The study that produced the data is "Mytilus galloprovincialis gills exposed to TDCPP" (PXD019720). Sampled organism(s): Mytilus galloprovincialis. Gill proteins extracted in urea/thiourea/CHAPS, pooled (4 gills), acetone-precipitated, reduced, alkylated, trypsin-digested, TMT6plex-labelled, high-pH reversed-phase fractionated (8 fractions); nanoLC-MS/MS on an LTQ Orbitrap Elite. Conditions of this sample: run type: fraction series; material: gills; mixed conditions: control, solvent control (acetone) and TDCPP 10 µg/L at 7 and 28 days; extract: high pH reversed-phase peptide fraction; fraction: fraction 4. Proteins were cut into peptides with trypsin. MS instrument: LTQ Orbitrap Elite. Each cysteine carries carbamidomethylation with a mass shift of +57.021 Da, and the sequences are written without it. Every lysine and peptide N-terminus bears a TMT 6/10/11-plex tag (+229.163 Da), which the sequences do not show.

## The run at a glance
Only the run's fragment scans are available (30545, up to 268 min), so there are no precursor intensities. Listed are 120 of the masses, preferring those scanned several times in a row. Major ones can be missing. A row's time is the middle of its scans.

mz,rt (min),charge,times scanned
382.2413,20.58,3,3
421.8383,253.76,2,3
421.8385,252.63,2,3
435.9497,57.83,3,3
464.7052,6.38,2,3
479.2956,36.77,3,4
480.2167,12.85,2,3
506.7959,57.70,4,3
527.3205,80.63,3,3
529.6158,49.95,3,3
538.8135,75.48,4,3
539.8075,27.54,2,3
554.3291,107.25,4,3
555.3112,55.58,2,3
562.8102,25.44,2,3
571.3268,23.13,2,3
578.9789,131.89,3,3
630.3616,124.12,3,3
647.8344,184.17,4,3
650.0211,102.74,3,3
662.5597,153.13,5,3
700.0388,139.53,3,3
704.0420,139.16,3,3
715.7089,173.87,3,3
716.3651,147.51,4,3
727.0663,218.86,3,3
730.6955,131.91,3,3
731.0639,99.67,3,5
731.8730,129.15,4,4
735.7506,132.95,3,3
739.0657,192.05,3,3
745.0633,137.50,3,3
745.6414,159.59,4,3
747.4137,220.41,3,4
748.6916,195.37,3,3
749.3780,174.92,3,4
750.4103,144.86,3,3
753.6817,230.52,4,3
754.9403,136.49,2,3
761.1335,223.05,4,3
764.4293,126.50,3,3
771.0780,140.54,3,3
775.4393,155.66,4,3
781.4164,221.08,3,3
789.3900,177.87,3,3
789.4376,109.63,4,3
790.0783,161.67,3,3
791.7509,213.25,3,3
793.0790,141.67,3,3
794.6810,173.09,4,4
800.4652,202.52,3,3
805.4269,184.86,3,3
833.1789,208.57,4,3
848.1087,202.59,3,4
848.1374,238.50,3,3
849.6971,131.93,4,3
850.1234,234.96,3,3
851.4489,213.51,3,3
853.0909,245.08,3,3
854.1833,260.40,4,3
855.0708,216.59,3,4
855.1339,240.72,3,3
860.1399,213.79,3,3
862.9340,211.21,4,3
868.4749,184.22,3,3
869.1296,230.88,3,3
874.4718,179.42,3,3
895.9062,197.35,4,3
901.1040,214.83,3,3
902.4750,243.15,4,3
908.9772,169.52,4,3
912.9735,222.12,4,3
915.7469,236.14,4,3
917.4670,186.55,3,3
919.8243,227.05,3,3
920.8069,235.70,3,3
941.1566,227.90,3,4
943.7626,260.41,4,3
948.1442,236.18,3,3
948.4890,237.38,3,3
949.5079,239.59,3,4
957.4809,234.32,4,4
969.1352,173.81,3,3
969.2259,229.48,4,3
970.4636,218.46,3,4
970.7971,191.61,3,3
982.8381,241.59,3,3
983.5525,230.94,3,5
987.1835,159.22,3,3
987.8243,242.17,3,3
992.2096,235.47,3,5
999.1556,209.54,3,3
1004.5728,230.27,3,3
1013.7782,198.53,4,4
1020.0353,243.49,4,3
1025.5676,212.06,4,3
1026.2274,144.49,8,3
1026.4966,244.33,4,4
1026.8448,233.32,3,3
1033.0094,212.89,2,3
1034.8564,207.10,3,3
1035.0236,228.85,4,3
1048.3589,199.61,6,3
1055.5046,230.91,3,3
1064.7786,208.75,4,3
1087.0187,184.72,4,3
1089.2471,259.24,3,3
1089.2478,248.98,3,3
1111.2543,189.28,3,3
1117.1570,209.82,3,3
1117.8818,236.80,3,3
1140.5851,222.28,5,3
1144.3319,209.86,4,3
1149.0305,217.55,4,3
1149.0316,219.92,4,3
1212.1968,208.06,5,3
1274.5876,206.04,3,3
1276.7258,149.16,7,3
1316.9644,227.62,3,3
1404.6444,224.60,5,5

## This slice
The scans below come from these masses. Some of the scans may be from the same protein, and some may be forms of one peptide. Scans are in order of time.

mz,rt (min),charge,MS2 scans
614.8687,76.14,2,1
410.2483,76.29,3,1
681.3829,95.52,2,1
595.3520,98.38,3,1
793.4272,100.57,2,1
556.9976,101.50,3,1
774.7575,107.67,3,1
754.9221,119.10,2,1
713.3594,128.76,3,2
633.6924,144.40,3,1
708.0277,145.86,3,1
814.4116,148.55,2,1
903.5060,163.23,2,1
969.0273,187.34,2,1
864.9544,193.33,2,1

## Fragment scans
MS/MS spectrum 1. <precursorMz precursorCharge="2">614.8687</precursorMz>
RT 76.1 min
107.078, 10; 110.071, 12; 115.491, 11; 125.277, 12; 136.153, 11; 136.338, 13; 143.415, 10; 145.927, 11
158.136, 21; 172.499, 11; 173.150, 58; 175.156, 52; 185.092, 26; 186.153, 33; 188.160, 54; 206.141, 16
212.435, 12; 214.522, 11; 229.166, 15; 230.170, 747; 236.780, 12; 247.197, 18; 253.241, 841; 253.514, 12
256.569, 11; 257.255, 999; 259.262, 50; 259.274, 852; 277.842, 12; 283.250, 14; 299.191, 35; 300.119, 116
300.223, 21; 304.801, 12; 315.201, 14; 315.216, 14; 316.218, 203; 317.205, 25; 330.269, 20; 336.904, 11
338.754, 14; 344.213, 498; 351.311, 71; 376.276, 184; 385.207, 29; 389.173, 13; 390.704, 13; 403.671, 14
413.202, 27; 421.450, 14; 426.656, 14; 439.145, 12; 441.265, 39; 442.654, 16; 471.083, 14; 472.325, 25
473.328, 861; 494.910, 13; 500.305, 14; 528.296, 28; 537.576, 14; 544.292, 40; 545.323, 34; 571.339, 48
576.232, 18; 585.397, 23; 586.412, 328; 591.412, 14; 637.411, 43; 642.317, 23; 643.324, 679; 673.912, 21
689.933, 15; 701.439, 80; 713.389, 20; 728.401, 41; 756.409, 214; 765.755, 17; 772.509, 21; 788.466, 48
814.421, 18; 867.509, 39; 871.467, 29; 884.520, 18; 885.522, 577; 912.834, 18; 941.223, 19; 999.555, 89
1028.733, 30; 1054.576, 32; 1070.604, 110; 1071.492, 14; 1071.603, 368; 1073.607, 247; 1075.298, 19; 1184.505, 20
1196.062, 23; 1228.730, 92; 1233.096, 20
Peak annotations:
| m/z | ion |
|---|---|
| 376.276 | y1 +K |
| 473.328 | y2 +P |
| 586.412 | y3 +L |
| 701.439 | y4 +D |
| 788.466 | y5 +S |
| 885.522 | y6 +P |
| 344.213 | b1 +N |
| 441.265 | b2 +P |
| 528.296 | b3 +S |
| 643.324 | b4 +D |
| 756.409 | b5 +L |
| 867.509 | y6-18 |
| 316.218 | a1 |
| 500.305 | a3 |
| 1228.730 | prec |
| 300.119 | int. PSD |
| 413.202 | int. PSDL |
| 230.170 | whole tag |
Best hit: NPSDLPK, very high, 99%
Source protein: Elongation factor 2 (MGAL_10B026869, A0A8B6EYD8)

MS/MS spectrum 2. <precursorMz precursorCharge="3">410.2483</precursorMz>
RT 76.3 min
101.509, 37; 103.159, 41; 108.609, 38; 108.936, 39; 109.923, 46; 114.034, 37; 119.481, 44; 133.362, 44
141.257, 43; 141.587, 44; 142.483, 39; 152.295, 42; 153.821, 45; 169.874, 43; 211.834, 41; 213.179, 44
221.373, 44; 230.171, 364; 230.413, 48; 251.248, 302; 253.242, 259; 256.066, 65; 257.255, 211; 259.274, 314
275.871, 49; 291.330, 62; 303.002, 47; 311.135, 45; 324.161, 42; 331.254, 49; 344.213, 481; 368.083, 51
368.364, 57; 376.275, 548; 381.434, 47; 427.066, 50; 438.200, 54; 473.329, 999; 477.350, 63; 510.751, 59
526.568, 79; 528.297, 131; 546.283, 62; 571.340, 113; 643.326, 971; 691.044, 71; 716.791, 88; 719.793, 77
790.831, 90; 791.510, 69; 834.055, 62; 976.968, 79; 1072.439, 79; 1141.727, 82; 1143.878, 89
The same neutral mass as scan 1, at another charge and at about the same time. The peaks in common include scan 1's b1, b3, b4, y1 and y2.
Peak annotations:
| m/z | ion |
|---|---|
| 376.275 | y1 +K |
| 473.329 | y2 +P |
| 344.213 | b1 +N |
| 528.297 | b3 +PS |
| 643.326 | b4 +D |
| 230.171 | whole tag |
Best hit: NPSDLPK, high, 95%
Source protein: Elongation factor 2 (MGAL_10B026869, A0A8B6EYD8)

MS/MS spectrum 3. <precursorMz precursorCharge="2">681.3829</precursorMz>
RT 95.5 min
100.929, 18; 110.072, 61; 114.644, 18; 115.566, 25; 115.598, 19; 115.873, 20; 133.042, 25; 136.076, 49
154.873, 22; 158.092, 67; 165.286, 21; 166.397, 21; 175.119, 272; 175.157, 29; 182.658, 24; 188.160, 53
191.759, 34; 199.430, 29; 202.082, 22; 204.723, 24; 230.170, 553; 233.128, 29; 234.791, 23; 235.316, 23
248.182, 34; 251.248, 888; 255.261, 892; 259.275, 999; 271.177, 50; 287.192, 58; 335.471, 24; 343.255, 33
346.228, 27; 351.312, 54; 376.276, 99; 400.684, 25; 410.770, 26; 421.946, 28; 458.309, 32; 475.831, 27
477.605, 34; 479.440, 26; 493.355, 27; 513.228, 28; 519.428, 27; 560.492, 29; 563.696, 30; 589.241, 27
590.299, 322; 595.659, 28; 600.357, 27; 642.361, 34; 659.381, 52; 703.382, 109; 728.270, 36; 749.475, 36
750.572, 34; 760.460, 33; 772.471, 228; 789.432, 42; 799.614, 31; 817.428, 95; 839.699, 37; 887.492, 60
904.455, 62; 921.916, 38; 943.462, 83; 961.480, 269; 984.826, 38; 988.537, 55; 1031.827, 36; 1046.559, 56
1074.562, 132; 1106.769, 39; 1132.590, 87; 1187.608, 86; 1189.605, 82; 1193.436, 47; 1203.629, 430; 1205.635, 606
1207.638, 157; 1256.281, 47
Peak annotations:
| m/z | ion |
|---|---|
| 175.119 | y1 +R |
| 458.309 | y4 +GLL |
| 659.381 | y6 +NS |
| 772.471 | y7 +I |
| 887.492 | y8 +D |
| 988.537 | y9 +T |
| 287.192 | b1 +G |
| 590.299 | b4 +STD |
| 703.382 | b5 +I |
| 817.428 | b6 +N |
| 904.455 | b7 +S |
| 961.480 | b8 +G |
| 1074.562 | b9 +L |
| 158.092 | y1-17 |
| 271.177 | y2-17 |
| 642.361 | y6-17 |
| 943.462 | b8-18 |
| 346.228 | a2 |
| 789.432 | a6 |
| 230.170 | whole tag |
Best hit: GSTDINSGLLR, very high, 99%
Source protein: Inter-alpha-trypsin inhibitor heavy chain H3-like (MGAL_10B072123, A0A8B6GT65)

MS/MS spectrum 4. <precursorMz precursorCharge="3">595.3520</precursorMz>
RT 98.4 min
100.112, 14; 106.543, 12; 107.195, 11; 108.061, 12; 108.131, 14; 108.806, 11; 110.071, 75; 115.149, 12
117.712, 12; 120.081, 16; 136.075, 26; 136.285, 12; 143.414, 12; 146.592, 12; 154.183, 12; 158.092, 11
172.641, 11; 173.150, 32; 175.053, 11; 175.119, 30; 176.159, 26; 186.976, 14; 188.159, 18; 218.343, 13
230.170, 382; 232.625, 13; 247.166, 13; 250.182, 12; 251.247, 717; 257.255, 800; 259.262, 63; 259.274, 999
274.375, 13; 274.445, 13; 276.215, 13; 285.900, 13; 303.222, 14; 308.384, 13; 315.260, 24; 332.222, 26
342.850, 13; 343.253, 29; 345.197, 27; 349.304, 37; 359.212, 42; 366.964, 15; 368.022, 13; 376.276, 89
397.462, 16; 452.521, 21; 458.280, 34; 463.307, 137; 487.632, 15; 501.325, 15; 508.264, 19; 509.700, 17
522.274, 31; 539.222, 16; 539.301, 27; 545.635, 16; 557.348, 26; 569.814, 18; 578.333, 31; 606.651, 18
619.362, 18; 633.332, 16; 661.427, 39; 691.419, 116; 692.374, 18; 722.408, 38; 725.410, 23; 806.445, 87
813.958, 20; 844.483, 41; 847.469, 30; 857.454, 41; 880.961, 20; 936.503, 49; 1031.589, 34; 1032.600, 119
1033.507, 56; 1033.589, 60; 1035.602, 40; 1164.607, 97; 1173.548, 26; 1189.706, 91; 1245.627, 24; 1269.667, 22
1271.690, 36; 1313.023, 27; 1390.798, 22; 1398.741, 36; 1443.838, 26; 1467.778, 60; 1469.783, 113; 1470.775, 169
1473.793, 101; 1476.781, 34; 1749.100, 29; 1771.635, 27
Peak annotations:
| m/z | ion |
|---|---|
| 376.276 | y1 +K |
| 463.307 | y2 +S |
| 578.333 | y3 +D |
| 691.419 | y4 +L |
| 806.445 | y5 +D |
| 359.212 | b1 +E |
| 522.274 | b2 +Y |
| 136.075 | Imm-Y |
| 230.170 | whole tag |
Best hit: EYKVDLDSK, high, 90%
Source protein: U4/U6.U5 tri-snRNP component SNU23 (MGAL_10B024014, A0A8B6DS35)

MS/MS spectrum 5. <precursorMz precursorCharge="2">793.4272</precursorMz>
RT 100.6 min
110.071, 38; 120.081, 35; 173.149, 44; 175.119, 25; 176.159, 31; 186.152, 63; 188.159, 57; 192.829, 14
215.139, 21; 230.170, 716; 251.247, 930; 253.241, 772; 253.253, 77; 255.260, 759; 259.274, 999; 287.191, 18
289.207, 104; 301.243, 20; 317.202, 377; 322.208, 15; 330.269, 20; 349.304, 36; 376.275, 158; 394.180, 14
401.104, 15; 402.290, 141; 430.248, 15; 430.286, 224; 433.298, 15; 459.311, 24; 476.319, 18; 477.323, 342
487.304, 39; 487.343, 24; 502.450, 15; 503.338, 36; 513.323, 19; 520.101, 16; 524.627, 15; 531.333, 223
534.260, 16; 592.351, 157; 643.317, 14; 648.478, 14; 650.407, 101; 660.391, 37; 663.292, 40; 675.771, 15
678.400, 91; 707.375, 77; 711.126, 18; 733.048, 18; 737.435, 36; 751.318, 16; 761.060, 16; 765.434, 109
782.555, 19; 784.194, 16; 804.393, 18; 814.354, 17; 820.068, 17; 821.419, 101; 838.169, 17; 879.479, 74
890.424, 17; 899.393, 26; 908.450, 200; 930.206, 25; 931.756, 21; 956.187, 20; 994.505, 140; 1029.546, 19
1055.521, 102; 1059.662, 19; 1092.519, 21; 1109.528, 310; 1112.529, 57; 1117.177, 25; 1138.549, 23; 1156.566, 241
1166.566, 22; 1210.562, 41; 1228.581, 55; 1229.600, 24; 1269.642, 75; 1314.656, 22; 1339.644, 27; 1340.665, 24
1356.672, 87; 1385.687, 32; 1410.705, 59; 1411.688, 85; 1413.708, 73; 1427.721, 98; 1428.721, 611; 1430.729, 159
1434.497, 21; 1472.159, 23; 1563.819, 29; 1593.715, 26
Peak annotations:
| m/z | ion |
|---|---|
| 376.275 | y1 +K |
| 477.323 | y2 +T |
| 592.351 | y3 +D |
| 707.375 | y4 +D |
| 821.419 | y5 +N |
| 908.450 | y6 +S |
| 1055.521 | y7 +F |
| 1156.566 | y8 +T |
| 1269.642 | y9 +I |
| 317.202 | b1 +S |
| 430.286 | b2 +I |
| 531.333 | b3 +T |
| 678.400 | b4 +F |
| 765.434 | b5 +S |
| 879.479 | b6 +N |
| 994.505 | b7 +D |
| 1109.528 | b8 +D |
| 459.311 | y2-18 |
| 804.393 | y5-17 |
| 1138.549 | y8-18 |
| 513.323 | b3-18 |
| 660.391 | b4-18 |
| 289.207 | a1 |
| 402.290 | a2 |
| 503.338 | a3 |
| 650.407 | a4 |
| 737.435 | a5 |
| 120.081 | Imm-F |
| 230.170 | whole tag |
Best hit: SITFSNDDTK, very high, 99%
Source protein: EML-like second beta-propeller domain-containing protein (MGAL_10B092170B, A0A8B6GWZ7)

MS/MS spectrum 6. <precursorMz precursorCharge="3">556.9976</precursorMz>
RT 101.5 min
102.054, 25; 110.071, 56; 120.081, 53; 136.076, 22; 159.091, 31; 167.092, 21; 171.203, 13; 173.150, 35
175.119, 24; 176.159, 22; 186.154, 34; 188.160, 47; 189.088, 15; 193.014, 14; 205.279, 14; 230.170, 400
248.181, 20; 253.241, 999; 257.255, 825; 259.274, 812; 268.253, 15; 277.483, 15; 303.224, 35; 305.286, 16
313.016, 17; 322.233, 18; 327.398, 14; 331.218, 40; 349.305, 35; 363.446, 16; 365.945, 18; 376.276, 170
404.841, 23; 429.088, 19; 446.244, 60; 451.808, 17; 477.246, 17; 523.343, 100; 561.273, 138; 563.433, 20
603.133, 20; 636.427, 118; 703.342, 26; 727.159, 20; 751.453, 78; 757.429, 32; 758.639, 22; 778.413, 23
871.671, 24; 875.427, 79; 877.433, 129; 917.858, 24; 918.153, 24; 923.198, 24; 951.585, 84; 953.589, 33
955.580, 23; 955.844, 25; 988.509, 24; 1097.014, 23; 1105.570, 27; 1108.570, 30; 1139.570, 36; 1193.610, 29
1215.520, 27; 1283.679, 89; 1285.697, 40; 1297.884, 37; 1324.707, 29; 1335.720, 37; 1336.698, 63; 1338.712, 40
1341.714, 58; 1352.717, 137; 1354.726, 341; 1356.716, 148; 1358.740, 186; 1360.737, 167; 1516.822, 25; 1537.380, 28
Peak annotations:
| m/z | ion |
|---|---|
| 376.276 | y1 +K |
| 523.343 | y2 +F |
| 636.427 | y3 +L |
| 751.453 | y4 +D |
| 331.218 | b1 +T |
| 446.244 | b2 +D |
| 561.273 | b3 +D |
| 303.224 | a1 |
| 120.081 | Imm-F |
| 230.170 | whole tag |
Best hit: TDDKDLFK, high, 90%
Source protein: EML-like second beta-propeller domain-containing protein (MGAL_10B092170B, A0A8B6GWZ7)

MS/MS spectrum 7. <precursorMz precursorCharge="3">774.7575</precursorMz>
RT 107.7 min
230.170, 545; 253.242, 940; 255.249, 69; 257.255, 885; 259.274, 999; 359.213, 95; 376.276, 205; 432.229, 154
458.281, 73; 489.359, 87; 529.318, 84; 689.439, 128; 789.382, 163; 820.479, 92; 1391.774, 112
Peak annotations:
| m/z | ion |
|---|---|
| 376.276 | y1 +K |
| 489.359 | y2 +L |
| 689.439 | y4 +AE |
| 820.479 | y5 +M |
| 432.229 | b2 +SD |
| 789.382 | b5 +LED |
| 230.170 | whole tag |
Best hit: SDLEDKNNQMAELK, high, 90%
Source protein: EML-like second beta-propeller domain-containing protein (MGAL_10B092170B, A0A8B6GWZ7)

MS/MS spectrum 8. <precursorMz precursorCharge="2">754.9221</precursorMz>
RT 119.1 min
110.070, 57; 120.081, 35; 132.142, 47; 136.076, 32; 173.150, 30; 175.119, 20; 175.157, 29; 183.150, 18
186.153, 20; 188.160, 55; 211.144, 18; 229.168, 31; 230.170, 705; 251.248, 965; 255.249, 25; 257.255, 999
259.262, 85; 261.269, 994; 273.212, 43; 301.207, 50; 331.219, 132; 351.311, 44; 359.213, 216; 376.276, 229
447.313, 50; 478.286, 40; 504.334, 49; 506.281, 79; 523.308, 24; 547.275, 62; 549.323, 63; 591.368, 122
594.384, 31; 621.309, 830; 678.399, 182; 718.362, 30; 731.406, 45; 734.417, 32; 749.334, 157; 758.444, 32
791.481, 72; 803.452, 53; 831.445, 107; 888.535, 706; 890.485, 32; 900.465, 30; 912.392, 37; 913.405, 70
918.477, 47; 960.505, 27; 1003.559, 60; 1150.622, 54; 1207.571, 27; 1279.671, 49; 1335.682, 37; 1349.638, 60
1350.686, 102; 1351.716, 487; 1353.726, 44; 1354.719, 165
Peak annotations:
| m/z | ion |
|---|---|
| 376.276 | y1 +K |
| 504.334 | y2 +Q |
| 591.368 | y3 +S |
| 678.399 | y4 +S |
| 791.481 | y5 +L |
| 888.535 | y6 +P |
| 1003.559 | y7 +D |
| 1150.622 | y8 +F |
| 359.213 | b1 +E |
| 506.281 | b2 +F |
| 621.309 | b3 +D |
| 718.362 | b4 +P |
| 831.445 | b5 +L |
| 918.477 | b6 +S |
| 900.465 | b6-18 |
| 331.219 | a1 |
| 478.286 | a2 |
| 803.452 | a5 |
| 890.485 | a6 |
| 120.081 | Imm-F |
| 230.170 | whole tag |
Best hit: EFDPLSSQK, very high, 99%
Source protein: Protein TFG (MGAL_10B091861, A0A8B6E2S6)
Probable second peptide in the scan: AMDSDYFAK, charge 2, m/z 753.39; its peaks: y2 447.313, b3 547.275, y3 594.384, b5 749.334, b6 912.392

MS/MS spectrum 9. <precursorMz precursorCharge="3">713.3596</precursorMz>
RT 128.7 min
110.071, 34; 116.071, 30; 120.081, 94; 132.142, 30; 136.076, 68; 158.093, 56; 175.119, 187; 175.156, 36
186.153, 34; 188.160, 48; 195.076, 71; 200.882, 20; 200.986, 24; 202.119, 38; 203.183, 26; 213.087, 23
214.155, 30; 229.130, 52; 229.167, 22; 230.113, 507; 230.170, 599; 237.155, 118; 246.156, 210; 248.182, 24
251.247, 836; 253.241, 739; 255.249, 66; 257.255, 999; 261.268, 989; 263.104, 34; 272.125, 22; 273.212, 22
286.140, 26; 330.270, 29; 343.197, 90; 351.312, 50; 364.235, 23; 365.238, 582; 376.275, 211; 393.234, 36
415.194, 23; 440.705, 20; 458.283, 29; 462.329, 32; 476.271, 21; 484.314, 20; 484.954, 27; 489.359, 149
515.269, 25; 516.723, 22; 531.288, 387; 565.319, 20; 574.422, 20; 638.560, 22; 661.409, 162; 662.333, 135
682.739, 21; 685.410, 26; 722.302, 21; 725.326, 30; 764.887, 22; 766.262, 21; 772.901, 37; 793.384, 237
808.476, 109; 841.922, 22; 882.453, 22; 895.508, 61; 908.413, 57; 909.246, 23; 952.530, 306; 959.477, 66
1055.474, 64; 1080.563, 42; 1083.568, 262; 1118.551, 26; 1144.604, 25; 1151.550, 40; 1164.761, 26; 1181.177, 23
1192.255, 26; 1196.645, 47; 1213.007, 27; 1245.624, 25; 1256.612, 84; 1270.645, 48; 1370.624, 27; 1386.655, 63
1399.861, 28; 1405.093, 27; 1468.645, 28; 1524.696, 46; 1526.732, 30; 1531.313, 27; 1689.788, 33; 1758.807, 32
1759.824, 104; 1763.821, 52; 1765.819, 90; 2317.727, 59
Peak annotations:
| m/z | ion |
|---|---|
| 175.119 | y1 +R |
| 246.156 | y2 +A |
| 531.288 | y5 +VGE |
| 793.384 | y7 +FD |
| 908.413 | y8 +D |
| 1055.474 | y9 +F |
| 393.234 | b1 +Y |
| 158.093 | y1-17 |
| 229.130 | y2-17 |
| 415.194 | y4-17 |
| 476.271 | b2-64 |
| 662.333 | b4-64 |
| 365.238 | a1 |
| 120.081 | Imm-F |
| 136.076 | Imm-Y |
| 230.170 | whole tag |
Best hit: YM(+15.99)ADKFDFDVGEAR, very high, 99%
Source protein: Elongation factor 2 (MGAL_10B026869, A0A8B6EYD8)

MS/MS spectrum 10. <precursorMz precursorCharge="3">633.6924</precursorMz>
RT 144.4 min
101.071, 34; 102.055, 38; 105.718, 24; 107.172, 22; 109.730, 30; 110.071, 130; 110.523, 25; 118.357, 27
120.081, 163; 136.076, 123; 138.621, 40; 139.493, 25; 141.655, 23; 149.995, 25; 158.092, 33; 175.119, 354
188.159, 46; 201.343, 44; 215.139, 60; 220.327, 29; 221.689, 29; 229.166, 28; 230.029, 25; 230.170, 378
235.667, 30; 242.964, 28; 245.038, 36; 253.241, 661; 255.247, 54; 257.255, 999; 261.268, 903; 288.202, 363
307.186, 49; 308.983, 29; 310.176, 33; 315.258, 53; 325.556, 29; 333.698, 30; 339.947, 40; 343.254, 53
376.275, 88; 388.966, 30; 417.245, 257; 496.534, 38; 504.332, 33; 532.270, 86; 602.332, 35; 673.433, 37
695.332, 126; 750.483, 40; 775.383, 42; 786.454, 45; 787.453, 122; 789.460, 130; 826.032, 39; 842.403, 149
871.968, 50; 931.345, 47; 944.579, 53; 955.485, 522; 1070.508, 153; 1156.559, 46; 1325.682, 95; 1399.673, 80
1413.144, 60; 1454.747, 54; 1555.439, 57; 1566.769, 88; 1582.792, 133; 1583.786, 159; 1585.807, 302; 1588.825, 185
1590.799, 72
Peak annotations:
| m/z | ion |
|---|---|
| 175.119 | y1 +R |
| 288.202 | y2 +I |
| 417.245 | y3 +E |
| 532.270 | y4 +D |
| 695.332 | y5 +Y |
| 842.403 | y6 +F |
| 955.485 | y7 +L |
| 1070.508 | y8 +D |
| 343.254 | b1 +L |
| 944.579 | b4 +KED |
| 158.092 | y1-17 |
| 315.258 | a1 |
| 602.332 | int. KED |
| 102.055 | Imm-E |
| 120.081 | Imm-F |
| 136.076 | Imm-Y |
| 230.170 | whole tag |
Best hit: LKEDLFYDEIR, very high, 99%
Source protein: Peptidase S54 rhomboid domain-containing protein (MGAL_10B089601, A0A8B6CKT6)

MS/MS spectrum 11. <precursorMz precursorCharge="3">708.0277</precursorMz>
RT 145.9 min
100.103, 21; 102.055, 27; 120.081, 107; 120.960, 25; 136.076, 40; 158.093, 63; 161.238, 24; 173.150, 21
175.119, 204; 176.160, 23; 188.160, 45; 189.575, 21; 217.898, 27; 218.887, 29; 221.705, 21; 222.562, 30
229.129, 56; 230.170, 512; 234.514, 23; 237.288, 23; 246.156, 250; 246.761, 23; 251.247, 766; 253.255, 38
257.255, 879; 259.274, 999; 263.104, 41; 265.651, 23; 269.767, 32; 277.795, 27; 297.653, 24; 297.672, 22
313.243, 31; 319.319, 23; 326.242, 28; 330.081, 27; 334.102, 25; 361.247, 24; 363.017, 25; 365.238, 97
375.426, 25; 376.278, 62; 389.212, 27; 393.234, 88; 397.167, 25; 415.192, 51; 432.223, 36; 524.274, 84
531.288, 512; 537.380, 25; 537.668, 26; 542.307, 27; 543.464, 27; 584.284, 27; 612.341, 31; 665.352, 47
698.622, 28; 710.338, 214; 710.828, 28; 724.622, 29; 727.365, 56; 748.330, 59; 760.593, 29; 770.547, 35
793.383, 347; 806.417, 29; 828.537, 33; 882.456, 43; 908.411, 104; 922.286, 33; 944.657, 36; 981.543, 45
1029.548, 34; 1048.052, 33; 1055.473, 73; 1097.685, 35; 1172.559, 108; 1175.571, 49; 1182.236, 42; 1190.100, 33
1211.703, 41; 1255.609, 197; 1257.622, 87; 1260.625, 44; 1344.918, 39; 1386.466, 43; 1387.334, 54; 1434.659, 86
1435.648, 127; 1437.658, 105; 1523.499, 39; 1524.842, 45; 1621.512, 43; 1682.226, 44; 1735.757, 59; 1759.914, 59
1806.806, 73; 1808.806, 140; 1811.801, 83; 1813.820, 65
Against scan 9, the neutral mass is about 16.00 Da lighter. The peaks in common include that scan's b1, y1, y2, y5, y7, y8 and y9.
Peak annotations:
| m/z | ion |
|---|---|
| 175.119 | y1 +R |
| 246.156 | y2 +A |
| 432.223 | y4 +GE |
| 531.288 | y5 +V |
| 793.383 | y7 +FD |
| 908.411 | y8 +D |
| 1055.473 | y9 +F |
| 393.234 | b1 +Y |
| 524.274 | b2 +M |
| 710.338 | b4 +AD |
| 665.352 | b7^2 +KFD |
| 158.093 | y1-17 |
| 229.129 | y2-17 |
| 415.192 | y4-17 |
| 365.238 | a1 |
| 102.055 | Imm-E |
| 120.081 | Imm-F |
| 136.076 | Imm-Y |
| 230.170 | whole tag |
Best hit: YMADKFDFDVGEAR, very high, 99%
Source protein: Elongation factor 2 (MGAL_10B026869, A0A8B6EYD8)

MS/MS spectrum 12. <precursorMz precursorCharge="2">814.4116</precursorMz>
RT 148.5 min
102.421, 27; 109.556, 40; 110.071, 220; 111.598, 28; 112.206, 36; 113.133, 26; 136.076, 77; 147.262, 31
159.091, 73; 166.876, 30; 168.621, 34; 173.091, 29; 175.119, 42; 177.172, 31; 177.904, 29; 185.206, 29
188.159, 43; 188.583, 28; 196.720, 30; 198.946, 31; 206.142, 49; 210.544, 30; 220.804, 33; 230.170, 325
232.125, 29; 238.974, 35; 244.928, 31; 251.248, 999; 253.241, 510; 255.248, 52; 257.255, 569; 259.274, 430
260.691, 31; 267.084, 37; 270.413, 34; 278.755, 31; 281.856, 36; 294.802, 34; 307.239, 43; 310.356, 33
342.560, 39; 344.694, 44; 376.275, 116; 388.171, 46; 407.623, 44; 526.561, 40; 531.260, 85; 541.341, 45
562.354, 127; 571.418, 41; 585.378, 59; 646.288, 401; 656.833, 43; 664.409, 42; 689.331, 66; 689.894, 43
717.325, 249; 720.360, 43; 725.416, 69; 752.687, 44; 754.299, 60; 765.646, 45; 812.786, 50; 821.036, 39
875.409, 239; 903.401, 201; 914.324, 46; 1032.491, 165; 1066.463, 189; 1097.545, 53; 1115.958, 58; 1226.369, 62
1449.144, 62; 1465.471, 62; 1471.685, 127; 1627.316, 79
Peak annotations:
| m/z | ion |
|---|---|
| 376.275 | y1 +K |
| 562.354 | y2 +W |
| 725.416 | y3 +Y |
| 531.260 | b3 +ADD |
| 646.288 | b4 +D |
| 717.325 | b5 +A |
| 903.401 | b6 +W |
| 1066.463 | b7 +Y |
| 689.331 | a5 |
| 875.409 | a6 |
| 136.076 | Imm-Y |
| 159.091 | Imm-W |
| 230.170 | whole tag |
Best hit: ADDDAWYWK, very high, 99%
Source protein: Amidase (MGAL_10B081783, A0A8B6FM78)

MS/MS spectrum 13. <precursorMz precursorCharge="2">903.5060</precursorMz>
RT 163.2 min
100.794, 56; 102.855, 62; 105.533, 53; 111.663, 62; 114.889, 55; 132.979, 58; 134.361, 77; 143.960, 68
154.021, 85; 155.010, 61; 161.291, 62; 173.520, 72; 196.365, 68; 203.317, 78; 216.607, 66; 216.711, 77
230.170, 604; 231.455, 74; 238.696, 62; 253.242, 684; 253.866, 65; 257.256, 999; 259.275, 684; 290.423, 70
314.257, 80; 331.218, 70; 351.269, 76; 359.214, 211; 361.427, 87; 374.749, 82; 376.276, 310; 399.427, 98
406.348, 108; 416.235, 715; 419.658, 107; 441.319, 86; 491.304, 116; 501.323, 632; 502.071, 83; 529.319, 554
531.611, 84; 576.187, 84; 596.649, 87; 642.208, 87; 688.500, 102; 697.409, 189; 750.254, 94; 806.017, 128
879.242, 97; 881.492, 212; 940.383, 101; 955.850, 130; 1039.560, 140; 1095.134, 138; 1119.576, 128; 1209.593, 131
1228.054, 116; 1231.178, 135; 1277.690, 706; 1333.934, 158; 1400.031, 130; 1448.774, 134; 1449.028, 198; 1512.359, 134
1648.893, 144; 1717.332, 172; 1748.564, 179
Peak annotations:
| m/z | ion |
|---|---|
| 376.276 | y1 +K |
| 491.304 | y2 +D |
| 881.492 | y5 +NYL |
| 1277.690 | y9 |
| 359.214 | b1 +E |
| 416.235 | b2 +G |
| 529.319 | b3 +I |
| 697.409 | b5 +PA |
| 1039.560 | b8 +LDN |
| 331.218 | a1 |
| 501.323 | a3 |
| 230.170 | whole tag |
Best hit: EGIPALDNYLDK, very high, 99%
Source protein: Elongation factor 2 (MGAL_10B026869, A0A8B6EYD8)

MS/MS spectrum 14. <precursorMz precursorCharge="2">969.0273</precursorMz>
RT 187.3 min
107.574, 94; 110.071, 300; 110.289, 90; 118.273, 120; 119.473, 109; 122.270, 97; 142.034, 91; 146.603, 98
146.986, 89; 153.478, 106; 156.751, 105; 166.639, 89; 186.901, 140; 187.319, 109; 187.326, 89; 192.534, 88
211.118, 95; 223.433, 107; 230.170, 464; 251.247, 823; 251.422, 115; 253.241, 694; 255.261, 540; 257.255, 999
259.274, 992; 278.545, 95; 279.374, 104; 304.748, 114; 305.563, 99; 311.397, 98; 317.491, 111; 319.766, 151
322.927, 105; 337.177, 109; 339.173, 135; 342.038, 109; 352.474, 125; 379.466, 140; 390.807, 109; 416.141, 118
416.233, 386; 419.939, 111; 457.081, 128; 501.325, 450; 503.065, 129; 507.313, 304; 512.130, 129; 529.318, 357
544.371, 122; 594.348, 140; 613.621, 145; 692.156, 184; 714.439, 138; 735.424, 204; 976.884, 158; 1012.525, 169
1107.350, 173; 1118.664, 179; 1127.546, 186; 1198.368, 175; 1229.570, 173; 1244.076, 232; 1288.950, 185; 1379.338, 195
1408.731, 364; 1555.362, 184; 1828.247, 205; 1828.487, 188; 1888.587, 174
Against scan 13, this peptide measures about 131.04 Da heavier. Recurring here: scan 13's b2 and b3. Shifted by that mass: scan 13's y1 to 507.313 (y2 here), y5 to 1012.525 (y6 here), y9 to 1408.731 (y10 here).
Peak annotations:
| m/z | ion |
|---|---|
| 507.313 | y2 +KM |
| 735.424 | y4 +LD |
| 1012.525 | y6 +NY |
| 1127.546 | y7 +D |
| 1408.731 | y10 +PAL |
| 416.233 | b2 +EG |
| 529.318 | b3 +I |
| 501.325 | a3 |
| 230.170 | whole tag |
Best hit: EGIPALDNYLDKM, very high, 99%
Source protein: Elongation factor 2 (MGAL_10B026869, A0A8B6EYD8)

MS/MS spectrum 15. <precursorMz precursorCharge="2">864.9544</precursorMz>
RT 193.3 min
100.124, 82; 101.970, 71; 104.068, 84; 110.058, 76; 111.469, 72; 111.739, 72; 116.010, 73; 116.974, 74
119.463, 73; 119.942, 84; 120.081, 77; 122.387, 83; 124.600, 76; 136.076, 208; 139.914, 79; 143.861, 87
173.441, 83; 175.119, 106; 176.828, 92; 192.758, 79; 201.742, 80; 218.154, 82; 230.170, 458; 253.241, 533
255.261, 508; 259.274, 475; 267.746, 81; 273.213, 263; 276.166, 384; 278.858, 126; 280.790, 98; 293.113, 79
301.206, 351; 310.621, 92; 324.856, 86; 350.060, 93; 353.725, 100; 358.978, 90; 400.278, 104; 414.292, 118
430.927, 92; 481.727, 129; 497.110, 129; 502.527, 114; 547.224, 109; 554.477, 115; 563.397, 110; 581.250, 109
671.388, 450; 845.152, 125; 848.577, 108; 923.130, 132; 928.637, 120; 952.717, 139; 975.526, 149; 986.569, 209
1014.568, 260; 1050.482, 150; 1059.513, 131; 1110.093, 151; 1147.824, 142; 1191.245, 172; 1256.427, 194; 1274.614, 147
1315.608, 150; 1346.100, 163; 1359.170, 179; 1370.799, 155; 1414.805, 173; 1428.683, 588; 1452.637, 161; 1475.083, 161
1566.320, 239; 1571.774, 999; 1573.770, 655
Peak annotations:
| m/z | ion |
|---|---|
| 175.119 | y1 +R |
| 276.166 | y2 +T |
| 1315.608 | y10 |
| 1428.683 | y11 +L |
| 301.206 | b1 +A |
| 414.292 | b2 +L |
| 671.388 | b4 +QE |
| 1014.568 | b7 +LTE |
| 273.213 | a1 |
| 986.569 | a7 |
| 120.081 | Imm-F |
| 136.076 | Imm-Y |
| 230.170 | whole tag |
Best hit: ALQELTEYFETR, very high, 98%
Source protein: EML-like second beta-propeller domain-containing protein (MGAL_10B092170B, A0A8B6GWZ7)

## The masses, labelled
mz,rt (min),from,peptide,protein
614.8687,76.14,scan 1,NPSDLPK,Elongation factor 2 (A0A8B6EYD8)
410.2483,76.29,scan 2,NPSDLPK,Elongation factor 2 (A0A8B6EYD8)
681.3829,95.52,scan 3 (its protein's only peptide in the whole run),GSTDINSGLLR,Inter-alpha-trypsin inhibitor heavy chain H3-like (A0A8B6GT65) (rests on one peptide)
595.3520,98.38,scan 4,EYKVDLDSK,U4/U6.U5 tri-snRNP component SNU23 (A0A8B6DS35)
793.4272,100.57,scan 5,SITFSNDDTK,EML-like second beta-propeller domain-containing protein (A0A8B6GWZ7)
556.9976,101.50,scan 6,TDDKDLFK,EML-like second beta-propeller domain-containing protein (A0A8B6GWZ7)
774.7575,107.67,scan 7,SDLEDKNNQMAELK,EML-like second beta-propeller domain-containing protein (A0A8B6GWZ7)
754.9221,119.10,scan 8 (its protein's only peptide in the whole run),EFDPLSSQK,Protein TFG (A0A8B6E2S6) (rests on one peptide)
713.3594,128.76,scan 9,YM(+15.99)ADKFDFDVGEAR,Elongation factor 2 (A0A8B6EYD8)
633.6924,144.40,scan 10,LKEDLFYDEIR,Peptidase S54 rhomboid domain-containing protein (A0A8B6CKT6)
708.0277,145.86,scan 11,YMADKFDFDVGEAR,Elongation factor 2 (A0A8B6EYD8)
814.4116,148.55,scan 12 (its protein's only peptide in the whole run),ADDDAWYWK,Amidase (A0A8B6FM78) (rests on one peptide)
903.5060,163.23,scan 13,EGIPALDNYLDK,Elongation factor 2 (A0A8B6EYD8)
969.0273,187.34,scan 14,EGIPALDNYLDKM,Elongation factor 2 (A0A8B6EYD8)
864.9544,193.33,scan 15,ALQELTEYFETR,EML-like second beta-propeller domain-containing protein (A0A8B6GWZ7)

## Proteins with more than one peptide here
- Scans 1, 2, 9, 11, 13 and 14: 4 peptides of Elongation factor 2 (MGAL_10B026869, A0A8B6EYD8). These scans cover residues 497-503, 618-631 and 830-842 of its 842 residues.
- Scans 5, 6, 7 and 15: 4 peptides of EML-like second beta-propeller domain-containing protein (MGAL_10B092170B, A0A8B6GWZ7). These scans cover residues 339-346, 548-557, 728-741 and 859-870 of its 1274 residues.